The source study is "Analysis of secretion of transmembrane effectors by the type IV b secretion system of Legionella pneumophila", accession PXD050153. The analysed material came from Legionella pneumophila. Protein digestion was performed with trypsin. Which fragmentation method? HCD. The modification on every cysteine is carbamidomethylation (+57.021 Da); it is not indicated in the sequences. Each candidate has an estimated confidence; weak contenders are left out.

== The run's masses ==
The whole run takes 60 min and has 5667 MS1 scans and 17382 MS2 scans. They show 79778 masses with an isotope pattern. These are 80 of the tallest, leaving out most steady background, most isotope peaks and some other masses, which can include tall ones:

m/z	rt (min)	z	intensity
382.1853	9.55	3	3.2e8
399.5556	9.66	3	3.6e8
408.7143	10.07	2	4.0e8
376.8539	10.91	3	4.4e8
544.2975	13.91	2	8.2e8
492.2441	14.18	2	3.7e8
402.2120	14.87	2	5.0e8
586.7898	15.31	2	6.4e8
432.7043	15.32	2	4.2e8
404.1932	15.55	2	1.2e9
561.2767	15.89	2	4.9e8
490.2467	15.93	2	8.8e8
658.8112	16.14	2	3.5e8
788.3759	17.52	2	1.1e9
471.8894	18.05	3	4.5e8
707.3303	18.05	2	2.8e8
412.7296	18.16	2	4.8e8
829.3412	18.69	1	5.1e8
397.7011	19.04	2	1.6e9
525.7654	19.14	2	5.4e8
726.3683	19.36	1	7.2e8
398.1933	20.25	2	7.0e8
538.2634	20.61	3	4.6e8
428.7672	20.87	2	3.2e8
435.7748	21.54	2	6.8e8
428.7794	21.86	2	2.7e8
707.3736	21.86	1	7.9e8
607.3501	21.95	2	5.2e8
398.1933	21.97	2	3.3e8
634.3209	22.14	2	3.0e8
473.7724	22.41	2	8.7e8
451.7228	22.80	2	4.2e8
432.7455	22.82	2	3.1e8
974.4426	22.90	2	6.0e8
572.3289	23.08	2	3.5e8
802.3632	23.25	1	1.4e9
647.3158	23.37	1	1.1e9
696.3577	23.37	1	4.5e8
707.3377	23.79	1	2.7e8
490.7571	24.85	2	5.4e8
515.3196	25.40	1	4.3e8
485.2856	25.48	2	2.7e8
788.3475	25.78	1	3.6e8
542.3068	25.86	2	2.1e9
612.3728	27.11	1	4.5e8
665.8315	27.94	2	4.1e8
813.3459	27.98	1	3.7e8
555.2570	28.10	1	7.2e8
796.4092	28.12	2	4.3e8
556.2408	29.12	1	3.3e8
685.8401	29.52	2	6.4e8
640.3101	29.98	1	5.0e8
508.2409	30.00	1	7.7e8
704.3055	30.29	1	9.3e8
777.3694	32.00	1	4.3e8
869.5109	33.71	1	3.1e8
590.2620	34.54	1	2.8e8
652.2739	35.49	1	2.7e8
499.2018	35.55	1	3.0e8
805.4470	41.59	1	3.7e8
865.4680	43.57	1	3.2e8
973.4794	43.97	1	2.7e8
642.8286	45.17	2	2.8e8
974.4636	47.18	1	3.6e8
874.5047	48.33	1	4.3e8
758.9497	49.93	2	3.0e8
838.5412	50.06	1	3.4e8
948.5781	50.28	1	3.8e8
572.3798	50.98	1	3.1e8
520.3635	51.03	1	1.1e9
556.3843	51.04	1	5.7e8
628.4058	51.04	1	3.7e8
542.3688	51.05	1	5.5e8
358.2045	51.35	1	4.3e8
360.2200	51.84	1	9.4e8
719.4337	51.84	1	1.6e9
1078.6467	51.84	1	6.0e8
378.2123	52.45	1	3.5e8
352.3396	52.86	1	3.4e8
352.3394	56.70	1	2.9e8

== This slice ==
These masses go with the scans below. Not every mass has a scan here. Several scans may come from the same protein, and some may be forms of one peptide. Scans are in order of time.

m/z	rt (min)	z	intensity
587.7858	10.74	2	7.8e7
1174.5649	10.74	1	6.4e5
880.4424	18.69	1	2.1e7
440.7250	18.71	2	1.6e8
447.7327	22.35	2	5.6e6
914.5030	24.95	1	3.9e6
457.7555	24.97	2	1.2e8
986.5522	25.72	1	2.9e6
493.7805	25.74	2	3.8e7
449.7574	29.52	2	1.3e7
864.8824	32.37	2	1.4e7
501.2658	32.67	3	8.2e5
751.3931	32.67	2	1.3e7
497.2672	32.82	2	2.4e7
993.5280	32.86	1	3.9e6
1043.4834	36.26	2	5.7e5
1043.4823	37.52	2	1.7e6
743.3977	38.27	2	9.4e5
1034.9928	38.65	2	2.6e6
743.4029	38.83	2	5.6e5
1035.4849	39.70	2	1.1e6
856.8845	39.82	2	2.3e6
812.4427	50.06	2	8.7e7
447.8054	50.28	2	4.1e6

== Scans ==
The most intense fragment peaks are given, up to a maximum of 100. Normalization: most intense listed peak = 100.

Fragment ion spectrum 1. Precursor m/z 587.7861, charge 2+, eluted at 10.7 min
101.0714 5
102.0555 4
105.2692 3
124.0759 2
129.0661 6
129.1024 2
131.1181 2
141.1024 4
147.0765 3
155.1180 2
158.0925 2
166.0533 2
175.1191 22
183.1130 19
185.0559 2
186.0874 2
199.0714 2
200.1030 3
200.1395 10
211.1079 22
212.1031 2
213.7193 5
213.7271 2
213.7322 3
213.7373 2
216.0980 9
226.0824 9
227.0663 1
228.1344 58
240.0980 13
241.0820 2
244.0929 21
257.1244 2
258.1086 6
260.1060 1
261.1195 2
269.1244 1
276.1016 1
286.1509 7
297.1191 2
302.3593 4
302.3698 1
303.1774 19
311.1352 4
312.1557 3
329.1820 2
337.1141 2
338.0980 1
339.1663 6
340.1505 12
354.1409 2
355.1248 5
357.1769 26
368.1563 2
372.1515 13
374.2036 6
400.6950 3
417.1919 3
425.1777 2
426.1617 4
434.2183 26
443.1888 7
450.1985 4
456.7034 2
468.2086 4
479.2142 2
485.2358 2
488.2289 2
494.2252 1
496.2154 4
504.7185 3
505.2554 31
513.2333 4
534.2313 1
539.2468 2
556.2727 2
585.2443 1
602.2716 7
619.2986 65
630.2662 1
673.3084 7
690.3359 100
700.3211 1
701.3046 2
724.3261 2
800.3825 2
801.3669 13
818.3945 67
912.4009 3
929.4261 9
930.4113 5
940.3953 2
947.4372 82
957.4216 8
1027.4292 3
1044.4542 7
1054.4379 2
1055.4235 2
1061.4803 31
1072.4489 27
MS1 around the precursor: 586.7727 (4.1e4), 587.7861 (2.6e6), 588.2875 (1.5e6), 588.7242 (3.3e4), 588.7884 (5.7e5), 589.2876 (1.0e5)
What it could be:
#1 INEQANAMQR (prob. 99%)
Labelled peaks: 690.34: y6; 947.44: y8; 818.39: y7; 619.30: y5; 228.13: b2; 505.26: y4; 1061.48: y9; 434.22: y3; 357.18: b3; 175.12: y1; 211.11: b2-NH3; 244.09: internal NE; 303.18: y2; 801.37: y7-NH3; 240.10: internal EQ-H2O; 372.15: internal NEQ; 340.15: b3-NH3; 200.14: a2; 226.08: internal NE-H2O; 216.10: internal NE-CO; 929.43: y8-H2O; 443.19: internal NEQA; 673.31: y6-NH3; 602.27: y5-NH3; 286.15: y2-NH3; 1044.45: y9-NH3; 339.17: b3-H2O; 258.11: internal EQ; 930.41: y8-NH3; 101.07: immonium Q; 102.06: immonium E; 468.21: b4-NH3; 417.19: y3-NH3; 200.10: internal QA; 354.14: internal NEQ-H2O; 556.27: b5; 158.09: y1-NH3; 329.18: a3; 485.24: b4; 539.25: b5-NH3; 488.23: y4-NH3; 186.09: internal AN; 257.12: internal ANA; 724.33: b7-NH3; 260.11: internal MQ

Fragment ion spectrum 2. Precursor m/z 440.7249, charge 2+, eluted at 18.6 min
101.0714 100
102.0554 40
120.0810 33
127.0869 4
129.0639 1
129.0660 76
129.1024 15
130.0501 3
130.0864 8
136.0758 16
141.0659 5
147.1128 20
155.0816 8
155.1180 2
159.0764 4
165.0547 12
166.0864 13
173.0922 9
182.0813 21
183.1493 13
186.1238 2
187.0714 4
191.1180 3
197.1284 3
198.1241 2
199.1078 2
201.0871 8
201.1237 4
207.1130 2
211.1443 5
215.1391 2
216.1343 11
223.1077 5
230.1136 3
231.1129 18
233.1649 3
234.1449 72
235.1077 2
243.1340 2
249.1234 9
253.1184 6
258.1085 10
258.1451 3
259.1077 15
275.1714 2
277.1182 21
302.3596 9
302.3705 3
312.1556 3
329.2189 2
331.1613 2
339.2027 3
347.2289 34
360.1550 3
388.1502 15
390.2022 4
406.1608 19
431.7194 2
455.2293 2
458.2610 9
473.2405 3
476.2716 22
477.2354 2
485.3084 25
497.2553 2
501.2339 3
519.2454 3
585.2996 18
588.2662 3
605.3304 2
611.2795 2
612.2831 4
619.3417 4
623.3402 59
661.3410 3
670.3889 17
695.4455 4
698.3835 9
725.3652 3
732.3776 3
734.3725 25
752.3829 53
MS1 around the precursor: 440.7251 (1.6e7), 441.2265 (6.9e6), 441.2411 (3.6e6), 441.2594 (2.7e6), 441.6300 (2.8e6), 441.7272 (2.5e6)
What it could be:
#1 GAEFEISK (prob. 99%)
Labelled peaks: 101.07: a2; 129.07: b2; 234.14: y2; 623.34: y5; 752.38: y6; 102.06: immonium E; 347.23: y3; 120.08: immonium F; 734.37: y6-H2O; 476.27: y4; 277.12: internal EF; 147.11: y1; 406.16: internal EFE; 129.10: y1-H2O; 259.11: internal EF-H2O; 388.15: internal EFE-H2O; 216.13: y2-H2O; 258.11: b3; 458.26: y4-H2O; 249.12: internal EF-CO; 173.09: internal AE-CO; 130.09: y1-NH3; 201.09: internal AE; 201.12: internal IS; 390.20: internal FEI; 519.25: internal EFEI; 230.11: a3; 605.33: y5-H2O; 477.24: internal FEIS; 431.72: parent-H2O^2+; 329.22: y3-H2O; 243.13: internal EI; 215.14: internal EI-CO

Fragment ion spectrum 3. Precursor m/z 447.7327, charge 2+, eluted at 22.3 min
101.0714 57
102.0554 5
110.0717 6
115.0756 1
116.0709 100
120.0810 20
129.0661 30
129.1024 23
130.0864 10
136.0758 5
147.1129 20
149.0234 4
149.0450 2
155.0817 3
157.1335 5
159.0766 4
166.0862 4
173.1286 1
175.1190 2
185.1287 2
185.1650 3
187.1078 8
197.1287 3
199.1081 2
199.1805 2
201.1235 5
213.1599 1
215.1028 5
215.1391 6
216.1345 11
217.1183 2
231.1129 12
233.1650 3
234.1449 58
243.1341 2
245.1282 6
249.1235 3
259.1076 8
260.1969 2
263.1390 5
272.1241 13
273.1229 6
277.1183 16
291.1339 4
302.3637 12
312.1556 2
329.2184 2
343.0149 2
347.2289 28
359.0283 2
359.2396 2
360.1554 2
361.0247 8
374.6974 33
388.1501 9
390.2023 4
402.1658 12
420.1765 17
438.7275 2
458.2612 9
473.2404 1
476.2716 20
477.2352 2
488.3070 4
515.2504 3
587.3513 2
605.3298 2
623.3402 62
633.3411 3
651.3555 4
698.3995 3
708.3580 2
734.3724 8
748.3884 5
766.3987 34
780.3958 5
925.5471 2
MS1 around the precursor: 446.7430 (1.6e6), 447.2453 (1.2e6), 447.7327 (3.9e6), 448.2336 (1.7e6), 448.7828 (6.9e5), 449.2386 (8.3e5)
Compared with scan 2, this peptide measures about 14.02 Da heavier. Shared peaks include scan 2's b2, y1, y2, y3, y4 and y5. Moved by the same mass: scan 2's b3 to 272.12, y6 to 766.40.
What it could be:
#1 GAE[Methyl]FEISK (prob. 90%)
Labelled peaks: 623.34: y5; 234.14: y2; 101.07: a2; 766.40: y6; 374.70: y6-H2O^2+; 129.07: b2; 347.23: y3; 129.10: y1-H2O; 120.08: immonium F; 476.27: y4; 147.11: y1; 420.18: internal E[Methyl]FE; 277.12: internal FE; 272.12: b3; 402.17: internal E[Methyl]FE-H2O; 216.13: y2-H2O; 130.09: y1-NH3; 458.26: y4-H2O; 187.11: internal AE[Methyl]-CO; 259.11: internal FE-H2O; 273.12: internal E[Methyl]F-H2O; 215.14: internal EI-CO; 102.06: immonium E; 748.39: y6-H2O; 201.12: internal IS; 215.10: internal AE[Methyl]; 263.14: internal E[Methyl]F-CO; 390.20: internal FEI; 291.13: internal E[Methyl]F; 249.12: internal FE-CO; 477.24: internal FEIS; 243.13: internal EI; 605.33: y5-H2O; 329.22: y3-H2O; 438.73: parent-H2O^2+; 217.12: y2-NH3; 173.13: internal IS-CO

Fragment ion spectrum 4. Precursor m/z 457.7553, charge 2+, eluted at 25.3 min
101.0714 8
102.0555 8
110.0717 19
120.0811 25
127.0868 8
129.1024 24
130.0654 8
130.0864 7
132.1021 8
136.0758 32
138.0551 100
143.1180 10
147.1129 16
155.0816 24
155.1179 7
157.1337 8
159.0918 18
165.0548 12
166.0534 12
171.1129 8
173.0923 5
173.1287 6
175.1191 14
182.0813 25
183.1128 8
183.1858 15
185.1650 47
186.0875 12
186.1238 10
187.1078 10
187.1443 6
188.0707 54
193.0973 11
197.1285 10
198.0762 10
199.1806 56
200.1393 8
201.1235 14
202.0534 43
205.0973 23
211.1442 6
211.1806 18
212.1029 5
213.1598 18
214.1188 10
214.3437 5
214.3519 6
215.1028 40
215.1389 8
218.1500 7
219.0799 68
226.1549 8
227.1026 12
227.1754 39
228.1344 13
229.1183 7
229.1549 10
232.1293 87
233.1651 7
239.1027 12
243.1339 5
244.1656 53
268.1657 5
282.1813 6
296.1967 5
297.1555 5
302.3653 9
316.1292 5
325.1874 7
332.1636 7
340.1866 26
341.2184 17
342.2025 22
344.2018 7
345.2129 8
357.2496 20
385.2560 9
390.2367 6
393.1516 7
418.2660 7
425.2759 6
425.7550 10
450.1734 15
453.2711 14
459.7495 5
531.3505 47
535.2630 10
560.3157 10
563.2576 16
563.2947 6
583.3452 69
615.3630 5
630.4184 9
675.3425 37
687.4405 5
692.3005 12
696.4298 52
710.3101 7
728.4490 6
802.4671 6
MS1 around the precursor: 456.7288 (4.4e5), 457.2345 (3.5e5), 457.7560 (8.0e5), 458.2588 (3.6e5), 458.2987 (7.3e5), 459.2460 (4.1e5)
What it could be:
#1 AM[Oxidation]LPELPK (prob. 99%)
Labelled peaks: 583.35: y5; 219.08: b2; 244.17: y2; 696.43: y6; 155.08: b2-CH4SO; 129.10: y1-H2O; 357.25: y3; 147.11: y1; 425.76: parent-CH4SO^2+; 226.15: y2-H2O; 102.06: immonium E; 130.09: y1-NH3; 332.16: b3; 268.17: b3-CH4SO

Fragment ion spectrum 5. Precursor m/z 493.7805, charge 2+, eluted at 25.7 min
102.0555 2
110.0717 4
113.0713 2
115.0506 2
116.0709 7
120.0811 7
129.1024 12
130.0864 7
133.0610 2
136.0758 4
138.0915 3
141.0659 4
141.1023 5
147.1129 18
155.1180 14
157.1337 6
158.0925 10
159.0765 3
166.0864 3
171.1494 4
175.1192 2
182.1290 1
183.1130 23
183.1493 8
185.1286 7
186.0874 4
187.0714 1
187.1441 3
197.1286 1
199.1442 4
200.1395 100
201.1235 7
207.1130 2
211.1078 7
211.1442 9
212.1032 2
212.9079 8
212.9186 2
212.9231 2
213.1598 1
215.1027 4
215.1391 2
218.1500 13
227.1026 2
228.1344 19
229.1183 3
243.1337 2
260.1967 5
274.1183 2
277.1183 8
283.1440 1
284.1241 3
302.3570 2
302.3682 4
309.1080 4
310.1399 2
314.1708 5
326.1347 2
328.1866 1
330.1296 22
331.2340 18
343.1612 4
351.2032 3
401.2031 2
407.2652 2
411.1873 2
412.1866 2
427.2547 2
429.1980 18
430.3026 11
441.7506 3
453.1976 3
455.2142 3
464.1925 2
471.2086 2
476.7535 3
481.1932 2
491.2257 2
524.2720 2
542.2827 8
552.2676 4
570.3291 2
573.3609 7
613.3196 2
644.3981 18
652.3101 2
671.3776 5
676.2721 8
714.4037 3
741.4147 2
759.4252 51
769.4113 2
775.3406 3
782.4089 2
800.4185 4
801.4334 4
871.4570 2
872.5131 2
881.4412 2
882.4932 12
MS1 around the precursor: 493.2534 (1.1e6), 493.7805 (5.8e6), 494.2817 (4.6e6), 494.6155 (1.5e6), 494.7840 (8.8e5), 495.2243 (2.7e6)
What it could be:
#1 NLDAE[Methyl]VLAK (prob. 90%)
Labelled peaks: 200.14: a2; 759.43: y7; 330.13: internal DAE[Methyl]; 228.13: b2; 429.20: internal DAE[Methyl]V; 331.23: y3; 147.11: y1; 644.40: y6; 218.15: y2; 129.10: y1-H2O; 430.30: y4; 185.13: internal LA; 211.11: b2-NH3; 130.09: y1-NH3; 573.36: y5; 201.12: y2-NH3; 157.13: internal LA-CO; 314.17: internal AE[Methyl]V; 215.10: internal AE[Methyl]; 343.16: b3; 229.12: internal LD; 159.08: internal DA-CO; 215.14: internal E[Methyl]V-CO; 872.51: y8; 769.41: b7; 741.41: y7-H2O; 427.25: internal AE[Methyl]VL; 243.13: internal E[Methyl]V; 326.13: b3-NH3; 187.07: internal DA; 213.16: internal VL

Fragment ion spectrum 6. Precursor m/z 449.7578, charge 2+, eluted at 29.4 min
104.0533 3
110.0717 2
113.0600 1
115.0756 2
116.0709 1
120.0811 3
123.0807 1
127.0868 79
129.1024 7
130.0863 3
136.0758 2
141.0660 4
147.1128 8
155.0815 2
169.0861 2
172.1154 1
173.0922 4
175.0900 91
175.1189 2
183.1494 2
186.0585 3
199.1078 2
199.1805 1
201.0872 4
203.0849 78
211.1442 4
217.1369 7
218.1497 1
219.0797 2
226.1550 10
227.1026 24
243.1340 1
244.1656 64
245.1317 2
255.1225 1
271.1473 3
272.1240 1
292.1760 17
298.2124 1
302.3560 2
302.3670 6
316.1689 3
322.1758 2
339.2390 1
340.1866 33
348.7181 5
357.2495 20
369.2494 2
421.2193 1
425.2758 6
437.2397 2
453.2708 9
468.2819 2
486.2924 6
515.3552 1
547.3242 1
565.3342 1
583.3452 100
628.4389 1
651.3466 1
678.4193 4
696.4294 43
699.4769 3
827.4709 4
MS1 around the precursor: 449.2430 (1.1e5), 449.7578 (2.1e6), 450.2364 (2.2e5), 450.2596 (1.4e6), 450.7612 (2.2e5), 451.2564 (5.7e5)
Relative to scan 4, this peptide measures about 16.00 Da lighter. The peaks in common include scan 4's y1, y2, y3, y5 and y6. Shifted by that mass: that scan's b2 to 203.08, b3 to 316.17.
What it could be:
#1 AMLPELPK (prob. 99%)
Labelled peaks: 583.35: y5; 175.09: a2; 203.08: b2; 244.17: y2; 696.43: y6; 340.19: internal LPE; 227.10: internal PE; 357.25: y3; 292.18: y5^2+; 226.16: y2-H2O; 453.27: internal LPEL; 147.11: y1; 129.10: y1-H2O; 217.14: internal ML-CO; 486.29: y4; 348.72: y6^2+; 211.14: internal LP; 678.42: y6-H2O; 827.47: y7; 316.17: b3; 130.09: y1-NH3; 104.05: immonium M; 183.15: internal LP-CO; 199.11: internal PE-CO; 322.18: internal LPE-H2O; 468.28: y4-H2O; 245.13: internal ML; 437.24: internal PELP; 243.13: internal EL; 339.24: y3-H2O; 565.33: y5-H2O

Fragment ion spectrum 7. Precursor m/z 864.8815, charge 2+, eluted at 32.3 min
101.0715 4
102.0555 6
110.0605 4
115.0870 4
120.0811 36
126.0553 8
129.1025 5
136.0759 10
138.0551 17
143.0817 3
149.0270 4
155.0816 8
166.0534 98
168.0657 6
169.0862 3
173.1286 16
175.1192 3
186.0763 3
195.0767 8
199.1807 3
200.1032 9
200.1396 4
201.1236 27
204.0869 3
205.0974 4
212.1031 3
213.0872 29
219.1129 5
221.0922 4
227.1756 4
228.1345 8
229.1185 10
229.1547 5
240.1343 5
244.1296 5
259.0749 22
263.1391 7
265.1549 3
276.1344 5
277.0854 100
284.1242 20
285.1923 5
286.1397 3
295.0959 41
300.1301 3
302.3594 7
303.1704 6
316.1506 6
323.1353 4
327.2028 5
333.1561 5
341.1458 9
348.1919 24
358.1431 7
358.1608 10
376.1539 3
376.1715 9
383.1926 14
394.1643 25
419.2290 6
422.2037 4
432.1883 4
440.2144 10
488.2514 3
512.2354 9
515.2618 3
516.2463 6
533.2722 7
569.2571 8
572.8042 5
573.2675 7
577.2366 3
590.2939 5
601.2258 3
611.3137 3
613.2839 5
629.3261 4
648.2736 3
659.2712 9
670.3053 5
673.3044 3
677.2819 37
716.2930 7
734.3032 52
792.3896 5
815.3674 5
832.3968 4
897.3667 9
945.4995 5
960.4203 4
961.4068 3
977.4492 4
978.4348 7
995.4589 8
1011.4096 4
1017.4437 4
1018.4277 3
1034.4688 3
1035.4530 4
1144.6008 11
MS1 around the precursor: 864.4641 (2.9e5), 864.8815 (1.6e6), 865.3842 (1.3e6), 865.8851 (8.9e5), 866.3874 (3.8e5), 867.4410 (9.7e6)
What it could be:
#1 SLFANGQNYGPGEVEM[Oxidation] (prob. 99%)
Labelled peaks: 277.09: y2-H2O; 166.05: y1; 734.30: y7; 295.10: y2; 677.28: y6; 120.08: immonium F; 201.12: b2; 394.16: y3; 348.19: b3; 284.12: internal PGE; 173.13: a2; 383.19: internal PGEV; 229.12: internal EV; 136.08: immonium Y; 358.16: internal EVE; 897.37: y8; 341.15: internal GPGE; 659.27: y6-H2O; 512.24: internal PGEVE; 155.08: internal GP; 995.46: b9; 978.43: b9-NH3; 573.27: b6-NH3; 716.29: y7-H2O; 533.27: b5; 102.06: immonium E; 419.23: b4; 516.25: b5-NH3; 613.28: y6-CH4SO; 333.16: internal FAN; 219.11: internal FA; 670.31: y7-CH4SO; 590.29: b6; 815.37: b8-NH3; 432.19: internal NYGP; 101.07: immonium Q; 977.45: b9-H2O; 1035.45: b10-NH3; 1011.41: y9; 832.40: b8; 221.09: internal YG; 212.10: internal GPG; 376.15: y3-H2O; 515.26: b5-H2O; 300.13: internal NGQ; 1034.47: b10-H2O; 286.14: internal GEV

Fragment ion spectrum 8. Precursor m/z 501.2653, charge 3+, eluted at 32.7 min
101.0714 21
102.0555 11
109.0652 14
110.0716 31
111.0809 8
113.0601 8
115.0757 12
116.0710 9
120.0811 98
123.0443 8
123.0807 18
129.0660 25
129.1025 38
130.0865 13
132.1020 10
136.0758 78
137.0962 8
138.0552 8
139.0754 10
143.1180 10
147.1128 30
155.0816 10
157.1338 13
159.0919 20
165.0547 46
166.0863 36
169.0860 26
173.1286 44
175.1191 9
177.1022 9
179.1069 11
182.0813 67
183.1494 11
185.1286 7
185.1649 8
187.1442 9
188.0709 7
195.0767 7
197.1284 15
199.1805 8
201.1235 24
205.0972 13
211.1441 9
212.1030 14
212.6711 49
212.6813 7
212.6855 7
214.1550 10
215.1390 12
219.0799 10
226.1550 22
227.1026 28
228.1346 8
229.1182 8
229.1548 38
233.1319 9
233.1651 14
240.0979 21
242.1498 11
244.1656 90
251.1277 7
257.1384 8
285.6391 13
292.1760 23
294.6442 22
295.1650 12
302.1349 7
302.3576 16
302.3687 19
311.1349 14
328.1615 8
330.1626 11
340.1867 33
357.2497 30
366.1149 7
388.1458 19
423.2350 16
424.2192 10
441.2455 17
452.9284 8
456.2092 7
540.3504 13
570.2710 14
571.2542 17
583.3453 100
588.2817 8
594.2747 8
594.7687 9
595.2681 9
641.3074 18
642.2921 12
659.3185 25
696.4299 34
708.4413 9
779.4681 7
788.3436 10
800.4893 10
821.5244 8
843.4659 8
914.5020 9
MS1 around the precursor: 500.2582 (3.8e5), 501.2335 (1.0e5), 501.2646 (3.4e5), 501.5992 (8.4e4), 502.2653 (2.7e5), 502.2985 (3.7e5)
Compared with scan 4, this peptide measures about 587.28 Da heavier. Shared peaks include scan 4's y1, y2, y3, y5 and y6.
What it could be:
#1 QQALM[Oxidation]AM[Oxidation]LPELPK (prob. 99%)
Labelled peaks: 583.35: y5; 244.17: y2; 129.10: y1-H2O; 696.43: y6; 340.19: internal LPE; 357.25: y3; 147.11: y1; 659.32: b6; 292.18: y5^2+; 226.16: y2-H2O; 101.07: a1; 240.10: b2-NH3; 641.31: b6-H2O; 441.25: b4; 571.25: b5-NH3; 423.24: b4-H2O; 311.13: b3-NH3; 570.27: b5-H2O; 130.09: y1-NH3; 642.29: b6-NH3; 102.06: immonium E; 424.22: b4-NH3; 788.34: b7-H2O; 914.50: y8; 843.47: y7; 588.28: b5; 328.16: b3; 779.47: y7-CH4SO; 366.11: internal M[Oxidation]AM[Oxidation]

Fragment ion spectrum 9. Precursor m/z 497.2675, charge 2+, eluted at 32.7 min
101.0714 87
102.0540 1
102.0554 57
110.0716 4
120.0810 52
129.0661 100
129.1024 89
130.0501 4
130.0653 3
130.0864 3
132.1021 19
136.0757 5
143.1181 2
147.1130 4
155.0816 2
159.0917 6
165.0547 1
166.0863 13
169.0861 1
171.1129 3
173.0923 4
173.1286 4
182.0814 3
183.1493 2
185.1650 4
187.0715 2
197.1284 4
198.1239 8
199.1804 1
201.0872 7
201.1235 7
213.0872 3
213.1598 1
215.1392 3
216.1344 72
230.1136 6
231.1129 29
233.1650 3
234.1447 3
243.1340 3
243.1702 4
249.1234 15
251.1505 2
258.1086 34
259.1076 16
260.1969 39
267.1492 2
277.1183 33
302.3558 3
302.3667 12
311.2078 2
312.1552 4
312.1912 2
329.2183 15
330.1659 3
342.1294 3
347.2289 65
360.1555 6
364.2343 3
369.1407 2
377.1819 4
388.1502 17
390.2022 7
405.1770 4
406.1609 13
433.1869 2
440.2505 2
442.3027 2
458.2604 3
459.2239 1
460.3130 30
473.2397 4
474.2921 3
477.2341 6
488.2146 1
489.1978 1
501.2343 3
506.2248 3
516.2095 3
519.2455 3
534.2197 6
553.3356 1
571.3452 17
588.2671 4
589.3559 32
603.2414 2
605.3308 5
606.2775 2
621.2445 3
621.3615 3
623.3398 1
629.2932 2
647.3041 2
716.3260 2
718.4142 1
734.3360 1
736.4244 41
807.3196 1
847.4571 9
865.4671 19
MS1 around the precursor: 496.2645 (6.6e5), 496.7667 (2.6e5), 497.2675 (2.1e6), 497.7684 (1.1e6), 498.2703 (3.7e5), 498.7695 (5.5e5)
Relative to scan 2, this peptide measures about 113.09 Da heavier. Recurring here: that scan's b2 and b3. Moved by the same mass: that scan's y1 to 260.20 (y2 here), y2 to 347.23 (y3 here), y3 to 460.31 (y4 here), y4 to 589.36 (y5 here), y5 to 736.42 (y6 here).
What it could be:
#1 GAEFEISKL (prob. 99%)
Labelled peaks: 129.07: b2; 101.07: a2; 216.13: internal SK; 347.23: y3; 102.06: immonium E; 120.08: immonium F; 736.42: y6; 260.20: y2; 258.11: b3; 277.12: internal EF; 589.36: y5; 460.31: y4; 132.10: y1; 865.47: y7; 571.35: y5-H2O; 388.15: internal EFE-H2O; 259.11: internal EF-H2O; 329.22: y3-H2O; 249.12: internal EF-CO; 406.16: internal EFE; 847.46: y7-H2O; 198.12: internal SK-H2O; 390.20: internal FEI; 201.12: internal IS; 201.09: internal AE; 534.22: b5; 230.11: a3; 477.23: internal FEIS; 173.09: internal AE-CO; 405.18: b4; 377.18: a4; 173.13: internal IS-CO; 312.16: internal EIS-H2O; 243.17: y2-NH3; 330.17: internal EIS; 458.26: internal EISK; 516.21: b5-H2O; 243.13: internal EI; 215.14: internal EI-CO; 519.25: internal EFEI; 506.22: a5; 442.30: y4-H2O; 629.29: b6-H2O; 647.30: b6; 716.33: b7-H2O; 718.41: y6-H2O; 734.34: b7

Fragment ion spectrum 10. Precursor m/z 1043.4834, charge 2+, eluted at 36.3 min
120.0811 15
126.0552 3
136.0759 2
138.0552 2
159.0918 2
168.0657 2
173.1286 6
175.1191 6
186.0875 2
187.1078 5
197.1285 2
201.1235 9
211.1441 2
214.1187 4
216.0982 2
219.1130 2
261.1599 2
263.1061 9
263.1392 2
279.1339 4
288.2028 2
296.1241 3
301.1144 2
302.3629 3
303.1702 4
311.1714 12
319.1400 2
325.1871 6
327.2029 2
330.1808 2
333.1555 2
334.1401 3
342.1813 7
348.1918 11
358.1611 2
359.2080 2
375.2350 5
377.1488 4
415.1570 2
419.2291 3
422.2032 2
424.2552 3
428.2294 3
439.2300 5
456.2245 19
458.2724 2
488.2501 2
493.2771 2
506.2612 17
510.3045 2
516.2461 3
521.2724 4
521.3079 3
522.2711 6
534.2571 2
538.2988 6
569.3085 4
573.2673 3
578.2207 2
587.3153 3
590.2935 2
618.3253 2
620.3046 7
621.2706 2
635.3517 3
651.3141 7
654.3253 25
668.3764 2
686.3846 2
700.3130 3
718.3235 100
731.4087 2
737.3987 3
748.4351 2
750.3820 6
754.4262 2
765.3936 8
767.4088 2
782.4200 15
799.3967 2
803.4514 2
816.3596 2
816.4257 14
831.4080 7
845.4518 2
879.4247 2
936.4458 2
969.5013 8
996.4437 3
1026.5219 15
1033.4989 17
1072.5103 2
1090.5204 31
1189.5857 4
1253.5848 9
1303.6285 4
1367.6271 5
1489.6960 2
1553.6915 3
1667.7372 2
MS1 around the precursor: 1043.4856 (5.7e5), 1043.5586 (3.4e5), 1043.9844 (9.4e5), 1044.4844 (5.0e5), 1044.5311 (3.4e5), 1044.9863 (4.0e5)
Relative to scan 7, this peptide measures about 357.20 Da heavier. Shared peaks include scan 7's b2, b3, b4 and b6.
What it could be:
#1 SLFANGQ[Deamidated]NYGPGEVEM[Oxidation]SLR (prob. 50%)
#2 SLFAN[Deamidated]GQNYGPGEVEM[Oxidation]SLR (prob. 45%)
The doubt is over which residue is modified.
Labelled peaks (first sequence): 1090.52: y10; 1033.50: y9; 1026.52: y10-CH4SO; 120.08: immonium F; 348.19: b3; 201.12: b2; 1253.58: y11; 969.50: y9-CH4SO; 651.31: y5; 173.13: a2; 750.38: y6; 175.12: y1; 522.27: y4; 1367.63: y12; 375.24: y3; 1303.63: y12-CH4SO; 1189.59: y11-CH4SO; 587.32: y5-CH4SO; 419.23: b4; 573.27: b6-NH3; 516.25: b5-NH3; 996.44: b9; 1553.69: y14; 358.16: internal EVE; 301.11: internal NGQ[Deamidated]; 333.16: internal FAN; 136.08: immonium Y; 288.20: y2; 879.42: y7; 458.27: y4-CH4SO; 1489.70: y14-CH4SO; 1072.51: y10-H2O; 1667.74: y15; 816.36: b8-NH3; 936.45: y8; 686.38: y6-CH4SO; 590.29: b6; 415.16: internal NGQ[Deamidated]N; 330.18: b3-H2O

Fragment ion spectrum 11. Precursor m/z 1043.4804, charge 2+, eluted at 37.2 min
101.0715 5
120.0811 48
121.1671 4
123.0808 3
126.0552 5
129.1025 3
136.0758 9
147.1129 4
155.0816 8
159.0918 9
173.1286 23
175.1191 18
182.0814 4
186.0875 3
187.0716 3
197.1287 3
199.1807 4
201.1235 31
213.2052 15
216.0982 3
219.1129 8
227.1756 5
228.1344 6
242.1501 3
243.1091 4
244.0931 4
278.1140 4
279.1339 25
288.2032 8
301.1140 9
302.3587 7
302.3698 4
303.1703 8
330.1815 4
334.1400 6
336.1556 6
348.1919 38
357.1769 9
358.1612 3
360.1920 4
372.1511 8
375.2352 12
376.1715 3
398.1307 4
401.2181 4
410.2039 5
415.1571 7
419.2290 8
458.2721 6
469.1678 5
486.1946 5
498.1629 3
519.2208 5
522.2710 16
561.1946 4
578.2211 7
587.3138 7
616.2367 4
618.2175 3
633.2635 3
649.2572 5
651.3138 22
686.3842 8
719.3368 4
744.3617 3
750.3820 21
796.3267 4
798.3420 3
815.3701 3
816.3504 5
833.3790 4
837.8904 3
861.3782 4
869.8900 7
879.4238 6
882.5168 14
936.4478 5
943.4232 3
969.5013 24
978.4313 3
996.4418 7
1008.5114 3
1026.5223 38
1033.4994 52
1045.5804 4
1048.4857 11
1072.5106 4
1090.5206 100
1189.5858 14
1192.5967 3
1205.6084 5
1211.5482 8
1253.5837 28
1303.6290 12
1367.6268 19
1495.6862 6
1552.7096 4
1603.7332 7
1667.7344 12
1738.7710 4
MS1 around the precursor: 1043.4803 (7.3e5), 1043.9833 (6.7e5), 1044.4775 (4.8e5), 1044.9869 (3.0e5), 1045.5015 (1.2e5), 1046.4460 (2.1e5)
Relative to scan 7, this peptide measures about 357.20 Da heavier. Recurring here: scan 7's b2, b3 and b4.
What it could be:
#1 SLFAN[Deamidated]GQNYGPGEVEM[Oxidation]SLR (prob. 99%)
Labelled peaks: 1090.52: y10; 1033.50: y9; 120.08: immonium F; 1026.52: y10-CH4SO; 348.19: b3; 201.12: b2; 1253.58: y11; 969.50: y9-CH4SO; 173.13: a2; 651.31: y5; 750.38: y6; 1367.63: y12; 175.12: y1; 522.27: y4; 1189.59: y11-CH4SO; 1303.63: y12-CH4SO; 375.24: y3; 1667.73: y15; 136.08: immonium Y; 301.11: internal N[Deamidated]GQ; 419.23: b4; 219.11: internal FA; 288.20: y2; 372.15: internal AN[Deamidated]GQ; 686.38: y6-CH4SO; 155.08: internal GP; 1603.73: y15-CH4SO; 415.16: internal N[Deamidated]GQN; 587.31: y5-CH4SO; 996.44: b9; 869.89: y16^2+; 334.14: internal FAN[Deamidated]; 879.42: y7; 1495.69: y13; 458.27: y4-CH4SO; 936.45: y8; 101.07: immonium Q; 816.35: b8-NH3; 861.38: y16-NH3^2+; 243.11: internal QN; 1552.71: y14; 1738.77: y16; 244.09: internal AN[Deamidated]G; 833.38: b8; 1072.51: y10-H2O; 401.22: b4-H2O; 278.11: internal NY; 330.18: b3-H2O; 719.34: b7; 358.16: internal EVE; 815.37: b8-H2O; 837.89: y16-CH4SO^2+; 186.09: internal GQ; 943.42: y17^2+; 187.07: internal AN[Deamidated]; 978.43: b9-H2O

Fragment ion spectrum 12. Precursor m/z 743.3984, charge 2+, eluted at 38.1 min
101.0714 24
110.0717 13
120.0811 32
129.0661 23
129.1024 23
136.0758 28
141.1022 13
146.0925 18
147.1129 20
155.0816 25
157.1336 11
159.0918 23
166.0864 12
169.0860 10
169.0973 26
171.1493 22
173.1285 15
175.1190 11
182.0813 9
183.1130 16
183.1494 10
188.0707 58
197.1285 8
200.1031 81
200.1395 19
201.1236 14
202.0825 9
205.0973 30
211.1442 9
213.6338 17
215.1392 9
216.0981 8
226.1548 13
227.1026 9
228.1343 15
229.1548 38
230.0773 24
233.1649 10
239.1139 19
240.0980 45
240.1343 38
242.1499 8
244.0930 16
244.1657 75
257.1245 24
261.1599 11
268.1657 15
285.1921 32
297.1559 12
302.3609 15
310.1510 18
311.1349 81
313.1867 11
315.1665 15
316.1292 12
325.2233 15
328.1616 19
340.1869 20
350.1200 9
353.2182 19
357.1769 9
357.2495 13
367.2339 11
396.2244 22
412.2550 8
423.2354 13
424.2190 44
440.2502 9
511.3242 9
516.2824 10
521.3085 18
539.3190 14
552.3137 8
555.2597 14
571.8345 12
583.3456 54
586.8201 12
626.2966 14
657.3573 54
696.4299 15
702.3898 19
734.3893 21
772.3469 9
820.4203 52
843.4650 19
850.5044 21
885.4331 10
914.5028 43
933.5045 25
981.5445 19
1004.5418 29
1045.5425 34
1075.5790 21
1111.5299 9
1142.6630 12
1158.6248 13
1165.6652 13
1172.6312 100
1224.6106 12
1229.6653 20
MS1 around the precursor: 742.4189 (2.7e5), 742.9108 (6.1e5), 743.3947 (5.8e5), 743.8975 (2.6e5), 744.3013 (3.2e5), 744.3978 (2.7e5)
Relative to scan 8, the neutral mass is about 15.99 Da lighter. Recurring here: that scan's b3, y1, y2, y3, y5, y6, y7 and y8.
What it could be:
#1 QQALMAM[Oxidation]LPELPK (prob. 99%)
Labelled peaks: 311.13: b3-NH3; 244.17: y2; 583.35: y5; 240.10: b2-NH3; 424.22: b4-NH3; 914.50: y8; 1045.54: y9; 101.07: a1; 257.12: b2; 129.10: y1-H2O; 850.50: y8-CH4SO; 734.39: parent-H2O^2+; 147.11: y1; 340.19: internal LPE; 1229.67: y11; 981.54: y9-CH4SO; 328.16: b3; 239.11: b2-H2O; 843.47: y7; 310.15: b3-H2O; 696.43: y6; 626.30: b6-NH3; 555.26: b5-NH3; 1165.67: y11-CH4SO; 423.24: b4-H2O; 1158.62: y10; 357.25: y3; 226.15: y2-H2O; 1224.61: b11-H2O; 313.19: internal QAL; 885.43: b8-H2O; 772.35: b7-H2O; 350.12: internal MAM[Oxidation]; 1111.53: b10-H2O

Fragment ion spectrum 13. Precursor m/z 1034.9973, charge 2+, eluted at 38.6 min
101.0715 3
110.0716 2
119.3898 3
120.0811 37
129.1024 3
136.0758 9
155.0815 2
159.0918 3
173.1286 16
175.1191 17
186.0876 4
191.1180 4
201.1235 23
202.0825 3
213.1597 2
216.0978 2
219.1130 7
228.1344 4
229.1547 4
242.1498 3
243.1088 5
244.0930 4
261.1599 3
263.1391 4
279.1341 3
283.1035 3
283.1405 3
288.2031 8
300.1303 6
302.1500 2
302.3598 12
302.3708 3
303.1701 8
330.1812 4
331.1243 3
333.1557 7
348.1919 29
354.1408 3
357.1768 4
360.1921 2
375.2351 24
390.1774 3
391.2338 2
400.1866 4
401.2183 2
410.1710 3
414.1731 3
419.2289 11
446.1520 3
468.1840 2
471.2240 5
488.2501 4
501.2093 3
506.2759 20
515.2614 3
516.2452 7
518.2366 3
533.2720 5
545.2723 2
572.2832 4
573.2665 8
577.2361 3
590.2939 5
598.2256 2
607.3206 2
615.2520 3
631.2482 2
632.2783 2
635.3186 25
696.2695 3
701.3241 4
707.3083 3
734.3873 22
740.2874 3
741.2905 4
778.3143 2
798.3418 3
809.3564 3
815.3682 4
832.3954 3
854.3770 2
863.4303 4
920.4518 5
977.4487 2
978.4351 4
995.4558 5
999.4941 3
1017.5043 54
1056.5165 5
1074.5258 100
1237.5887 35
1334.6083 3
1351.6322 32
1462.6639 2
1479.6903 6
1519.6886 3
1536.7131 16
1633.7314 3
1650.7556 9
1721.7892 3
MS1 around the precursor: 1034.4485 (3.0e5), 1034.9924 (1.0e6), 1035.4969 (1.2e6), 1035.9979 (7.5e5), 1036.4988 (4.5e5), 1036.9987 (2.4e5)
Compared with scan 11, the neutral mass is about 16.97 Da lighter. Shared peaks include scan 11's b2, b3, b4, y1, y2 and y3. Shifted by that mass: that scan's y15 to 1650.76, y16 to 1721.79.
What it could be:
#1 SLFANGQNYGPGEVEMSLR (prob. 99%)
Labelled peaks: 1074.53: y10; 1017.50: y9; 120.08: immonium F; 1237.59: y11; 1351.63: y12; 348.19: b3; 635.32: y5; 375.24: y3; 201.12: b2; 734.39: y6; 506.28: y4; 175.12: y1; 173.13: a2; 1536.71: y14; 419.23: b4; 1650.76: y15; 136.08: immonium Y; 288.20: y2; 573.27: b6-NH3; 333.16: internal FAN; 219.11: internal FA; 516.25: b5-NH3; 300.13: internal NGQ; 1479.69: y13; 590.29: b6; 920.45: y8; 995.46: b9; 243.11: internal QN; 1056.52: y10-H2O; 533.27: b5; 186.09: internal AN; 863.43: y7; 815.37: b8-NH3; 572.28: b6-H2O; 978.44: b9-NH3; 191.12: internal FA-CO; 330.18: b3-H2O; 701.32: b7-NH3; 1334.61: y12-NH3; 414.17: internal NGQN; 1519.69: y14-NH3; 515.26: b5-H2O; 1721.79: y16; 390.18: internal FANG; 999.49: y9-H2O; 101.07: immonium Q; 1633.73: y15-NH3; 261.16: internal LF; 832.40: b8; 977.45: b9-H2O; 1462.66: y13-NH3; 391.23: a4; 401.22: b4-H2O; 155.08: internal GP

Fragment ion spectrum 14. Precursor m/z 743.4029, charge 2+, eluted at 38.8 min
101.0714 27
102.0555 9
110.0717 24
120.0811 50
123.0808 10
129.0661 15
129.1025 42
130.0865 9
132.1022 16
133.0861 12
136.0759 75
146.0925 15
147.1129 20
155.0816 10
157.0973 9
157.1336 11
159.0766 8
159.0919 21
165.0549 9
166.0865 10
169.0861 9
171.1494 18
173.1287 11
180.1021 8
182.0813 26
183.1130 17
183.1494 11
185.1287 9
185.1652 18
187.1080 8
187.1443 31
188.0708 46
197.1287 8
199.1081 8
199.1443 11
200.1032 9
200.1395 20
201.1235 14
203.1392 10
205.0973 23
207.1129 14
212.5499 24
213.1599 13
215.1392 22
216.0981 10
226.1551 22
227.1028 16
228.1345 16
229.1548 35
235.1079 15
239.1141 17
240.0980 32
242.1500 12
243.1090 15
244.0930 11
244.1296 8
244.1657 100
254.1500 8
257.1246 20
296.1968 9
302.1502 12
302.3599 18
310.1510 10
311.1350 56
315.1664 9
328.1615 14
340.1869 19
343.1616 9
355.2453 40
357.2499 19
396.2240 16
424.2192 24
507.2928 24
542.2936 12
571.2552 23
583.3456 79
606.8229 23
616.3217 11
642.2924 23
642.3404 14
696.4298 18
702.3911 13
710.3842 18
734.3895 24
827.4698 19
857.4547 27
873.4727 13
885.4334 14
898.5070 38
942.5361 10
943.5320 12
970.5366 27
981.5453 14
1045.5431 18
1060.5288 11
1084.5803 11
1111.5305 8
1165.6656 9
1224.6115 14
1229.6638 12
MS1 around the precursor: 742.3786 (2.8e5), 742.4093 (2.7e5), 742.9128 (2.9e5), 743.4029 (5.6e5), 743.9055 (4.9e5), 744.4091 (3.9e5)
The same precursor as scan 12. A modification may sit on another residue here, which would move the fragments between the two sites. Recurring here: that scan's b3, y1, y2, y3, y5, y6, y9 and y11.
What it could be:
#1 QQALM[Oxidation]AMLPELPK (prob. 90%)
Labelled peaks: 244.17: y2; 583.35: y5; 311.14: b3-NH3; 129.10: y1-H2O; 898.51: y8; 240.10: b2-NH3; 101.07: a1; 424.22: b4-NH3; 734.39: parent-H2O^2+; 571.26: b5-NH3; 642.29: b6-NH3; 606.82: y11-NH3^2+; 226.16: y2-H2O; 257.12: b2; 147.11: y1; 340.19: internal LPE; 357.25: y3; 827.47: y7; 1045.54: y9; 696.43: y6; 239.11: b2-H2O; 981.55: y9-CH4SO; 328.16: b3; 1224.61: b11-H2O; 885.43: b8-H2O; 1229.66: y11; 310.15: b3-H2O; 102.06: immonium E; 130.09: y1-NH3; 1165.67: y11-CH4SO; 1111.53: b10-H2O

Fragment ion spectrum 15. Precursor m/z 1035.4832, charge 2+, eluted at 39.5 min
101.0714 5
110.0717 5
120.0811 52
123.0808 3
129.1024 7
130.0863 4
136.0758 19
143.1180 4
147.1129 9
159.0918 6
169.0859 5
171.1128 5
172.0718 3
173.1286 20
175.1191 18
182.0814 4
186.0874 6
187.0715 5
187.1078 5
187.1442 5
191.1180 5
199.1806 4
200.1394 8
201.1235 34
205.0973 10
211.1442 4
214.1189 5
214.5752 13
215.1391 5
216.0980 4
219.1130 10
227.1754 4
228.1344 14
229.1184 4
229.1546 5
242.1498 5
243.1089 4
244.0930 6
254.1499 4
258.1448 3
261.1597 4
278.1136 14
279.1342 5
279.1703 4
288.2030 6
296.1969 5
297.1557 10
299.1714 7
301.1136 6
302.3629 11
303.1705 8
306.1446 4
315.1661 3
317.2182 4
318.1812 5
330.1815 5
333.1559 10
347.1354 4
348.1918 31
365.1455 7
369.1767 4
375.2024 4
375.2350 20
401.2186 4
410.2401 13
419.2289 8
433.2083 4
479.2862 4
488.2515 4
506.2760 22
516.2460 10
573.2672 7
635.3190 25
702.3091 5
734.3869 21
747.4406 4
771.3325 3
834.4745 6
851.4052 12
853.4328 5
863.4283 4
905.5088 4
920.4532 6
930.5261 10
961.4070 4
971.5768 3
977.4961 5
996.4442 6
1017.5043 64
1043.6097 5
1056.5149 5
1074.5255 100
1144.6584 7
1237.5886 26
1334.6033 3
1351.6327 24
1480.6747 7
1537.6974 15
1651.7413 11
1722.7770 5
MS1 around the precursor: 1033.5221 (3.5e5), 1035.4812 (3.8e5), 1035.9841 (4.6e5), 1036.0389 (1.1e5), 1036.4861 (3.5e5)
Relative to scan 13, the neutral mass is about 0.97 Da heavier. The peaks in common include scan 13's y5, y6, y7, y8, y9, y10, y11 and y12. Shifted by that mass: that scan's b9 to 996.44, y13 to 1480.67, y14 to 1537.70, y15 to 1651.74, y16 to 1722.78.
What it could be:
#1 SLFANGQ[Deamidated]NYGPGEVEMSLR (prob. 98%)
Labelled peaks: 1074.53: y10; 1017.50: y9; 120.08: immonium F; 201.12: b2; 348.19: b3; 1237.59: y11; 635.32: y5; 1351.63: y12; 506.28: y4; 734.39: y6; 375.24: y3; 173.13: a2; 136.08: immonium Y; 175.12: y1; 1537.70: y14; 278.11: internal NY; 1651.74: y15; 219.11: internal FA; 333.16: internal FAN; 516.25: b5-NH3; 419.23: b4; 573.27: b6-NH3; 1480.67: y13; 186.09: internal AN; 288.20: y2; 996.44: b9; 920.45: y8; 301.11: internal NGQ[Deamidated]; 244.09: internal Q[Deamidated]N; 702.31: b7-NH3; 1056.51: y10-H2O; 191.12: internal FA-CO; 330.18: b3-H2O; 187.07: internal GQ[Deamidated]; 1722.78: y16; 401.22: b4-H2O; 261.16: internal LF; 863.43: y7; 229.12: internal EV; 216.10: internal Q[Deamidated]N-CO; 243.11: internal ANG; 1334.60: y12-NH3; 172.07: internal NG

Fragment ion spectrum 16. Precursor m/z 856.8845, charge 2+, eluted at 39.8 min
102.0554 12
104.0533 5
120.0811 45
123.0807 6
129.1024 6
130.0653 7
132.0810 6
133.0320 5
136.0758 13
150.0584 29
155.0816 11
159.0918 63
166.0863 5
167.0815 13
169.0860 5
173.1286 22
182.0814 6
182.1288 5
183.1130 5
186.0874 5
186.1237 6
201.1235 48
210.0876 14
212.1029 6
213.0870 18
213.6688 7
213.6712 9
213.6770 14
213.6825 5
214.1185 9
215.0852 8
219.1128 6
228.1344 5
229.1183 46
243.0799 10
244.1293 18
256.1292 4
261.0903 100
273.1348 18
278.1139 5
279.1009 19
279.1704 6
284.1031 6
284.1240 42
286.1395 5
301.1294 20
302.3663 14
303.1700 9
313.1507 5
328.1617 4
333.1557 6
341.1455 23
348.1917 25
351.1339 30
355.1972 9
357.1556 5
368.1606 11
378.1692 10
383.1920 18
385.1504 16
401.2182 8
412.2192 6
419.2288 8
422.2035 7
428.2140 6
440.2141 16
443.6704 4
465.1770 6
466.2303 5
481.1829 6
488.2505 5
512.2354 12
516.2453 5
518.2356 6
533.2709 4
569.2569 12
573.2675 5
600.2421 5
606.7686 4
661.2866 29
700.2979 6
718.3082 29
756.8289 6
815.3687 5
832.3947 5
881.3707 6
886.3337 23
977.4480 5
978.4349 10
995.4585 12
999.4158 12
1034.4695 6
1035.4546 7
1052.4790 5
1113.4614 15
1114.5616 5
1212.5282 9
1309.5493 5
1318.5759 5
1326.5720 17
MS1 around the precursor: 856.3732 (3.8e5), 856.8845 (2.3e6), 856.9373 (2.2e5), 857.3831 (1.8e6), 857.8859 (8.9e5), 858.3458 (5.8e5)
Against scan 7, this peptide measures about 15.99 Da lighter. Shared peaks include scan 7's b2, b3, b4, b5, b8 and b9. Shifted by that mass: scan 7's y1 to 150.06, y2 to 279.10, y3 to 378.17, y6 to 661.29, y7 to 718.31.
What it could be:
#1 SLFANGQNYGPGEVEM (prob. 99%)
Labelled peaks: 261.09: y2-H2O; 201.12: b2; 120.08: immonium F; 284.12: internal PGE; 150.06: y1; 718.31: y7; 661.29: y6; 348.19: b3; 341.15: internal GPGE; 173.13: a2; 279.10: y2; 383.19: internal PGEV; 136.08: immonium Y; 995.46: b9; 512.24: internal PGEVE; 102.06: immonium E; 378.17: y3; 978.43: b9-NH3; 419.23: b4; 401.22: b4-H2O; 1035.45: b10-NH3; 881.37: y8; 700.30: y7-H2O; 333.16: internal FAN; 1034.47: b10-H2O; 212.10: internal GPG; 815.37: b8-NH3; 832.39: b8; 1318.58: b13-NH3; 516.25: b5-NH3; 573.27: b6-NH3; 286.14: internal GEV; 183.11: b2-H2O; 1052.48: b10; 104.05: immonium M; 977.45: b9-H2O; 533.27: b5

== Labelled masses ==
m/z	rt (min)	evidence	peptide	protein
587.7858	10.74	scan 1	INEQANAMQR	DUF945 domain-containing protein (A0AAN5T1A0)
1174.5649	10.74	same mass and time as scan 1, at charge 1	INEQANAMQR	DUF945 domain-containing protein (A0AAN5T1A0)
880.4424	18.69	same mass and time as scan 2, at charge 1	GAEFEISK	DUF945 domain-containing protein (A0AAN5T1A0)
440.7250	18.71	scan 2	GAEFEISK	DUF945 domain-containing protein (A0AAN5T1A0)
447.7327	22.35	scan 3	GAE[Methyl]FEISK	DUF945 domain-containing protein (A0AAN5T1A0)
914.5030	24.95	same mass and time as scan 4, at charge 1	AM[Oxidation]LPELPK	DUF945 domain-containing protein (A0AAN5T1A0)
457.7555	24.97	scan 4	AM[Oxidation]LPELPK	DUF945 domain-containing protein (A0AAN5T1A0)
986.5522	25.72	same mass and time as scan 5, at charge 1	NLDAE[Methyl]VLAK	DUF945 domain-containing protein (A0AAN5T1A0)
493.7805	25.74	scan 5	NLDAE[Methyl]VLAK	DUF945 domain-containing protein (A0AAN5T1A0)
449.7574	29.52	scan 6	AMLPELPK	DUF945 domain-containing protein (A0AAN5T1A0)
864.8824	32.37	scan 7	SLFANGQNYGPGEVEM[Oxidation]	DUF945 domain-containing protein (A0AAN5T1A0)
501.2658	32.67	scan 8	QQALM[Oxidation]AM[Oxidation]LPELPK	DUF945 domain-containing protein (A0AAN5T1A0)
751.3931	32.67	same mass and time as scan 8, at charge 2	QQALM[Oxidation]AM[Oxidation]LPELPK	DUF945 domain-containing protein (A0AAN5T1A0)
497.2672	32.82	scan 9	GAEFEISKL	DUF945 domain-containing protein (A0AAN5T1A0)
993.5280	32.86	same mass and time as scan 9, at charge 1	GAEFEISKL	DUF945 domain-containing protein (A0AAN5T1A0)
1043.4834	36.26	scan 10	SLFANGQ[Deamidated]NYGPGEVEM[Oxidation]SLR (site uncertain)	DUF945 domain-containing protein (A0AAN5T1A0)
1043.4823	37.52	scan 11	SLFAN[Deamidated]GQNYGPGEVEM[Oxidation]SLR	DUF945 domain-containing protein (A0AAN5T1A0)
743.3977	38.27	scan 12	QQALMAM[Oxidation]LPELPK	DUF945 domain-containing protein (A0AAN5T1A0)
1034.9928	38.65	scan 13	SLFANGQNYGPGEVEMSLR	DUF945 domain-containing protein (A0AAN5T1A0)
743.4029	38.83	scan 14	QQALM[Oxidation]AMLPELPK	DUF945 domain-containing protein (A0AAN5T1A0)
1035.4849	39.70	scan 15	SLFANGQ[Deamidated]NYGPGEVEMSLR	DUF945 domain-containing protein (A0AAN5T1A0)
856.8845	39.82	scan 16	SLFANGQNYGPGEVEM	DUF945 domain-containing protein (A0AAN5T1A0)
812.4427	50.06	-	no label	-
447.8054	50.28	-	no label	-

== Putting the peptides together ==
- Scans 1, 2, 3, 4, 5, 6, 7, 8, 9, 10, 11, 12, 13, 14, 15 and 16: 8 peptides of DUF945 domain-containing protein (JBJ86_08235, A0AAN5T1A0). These scans cover residues 286-323, 330-342 and 347-355 of its 494 residues.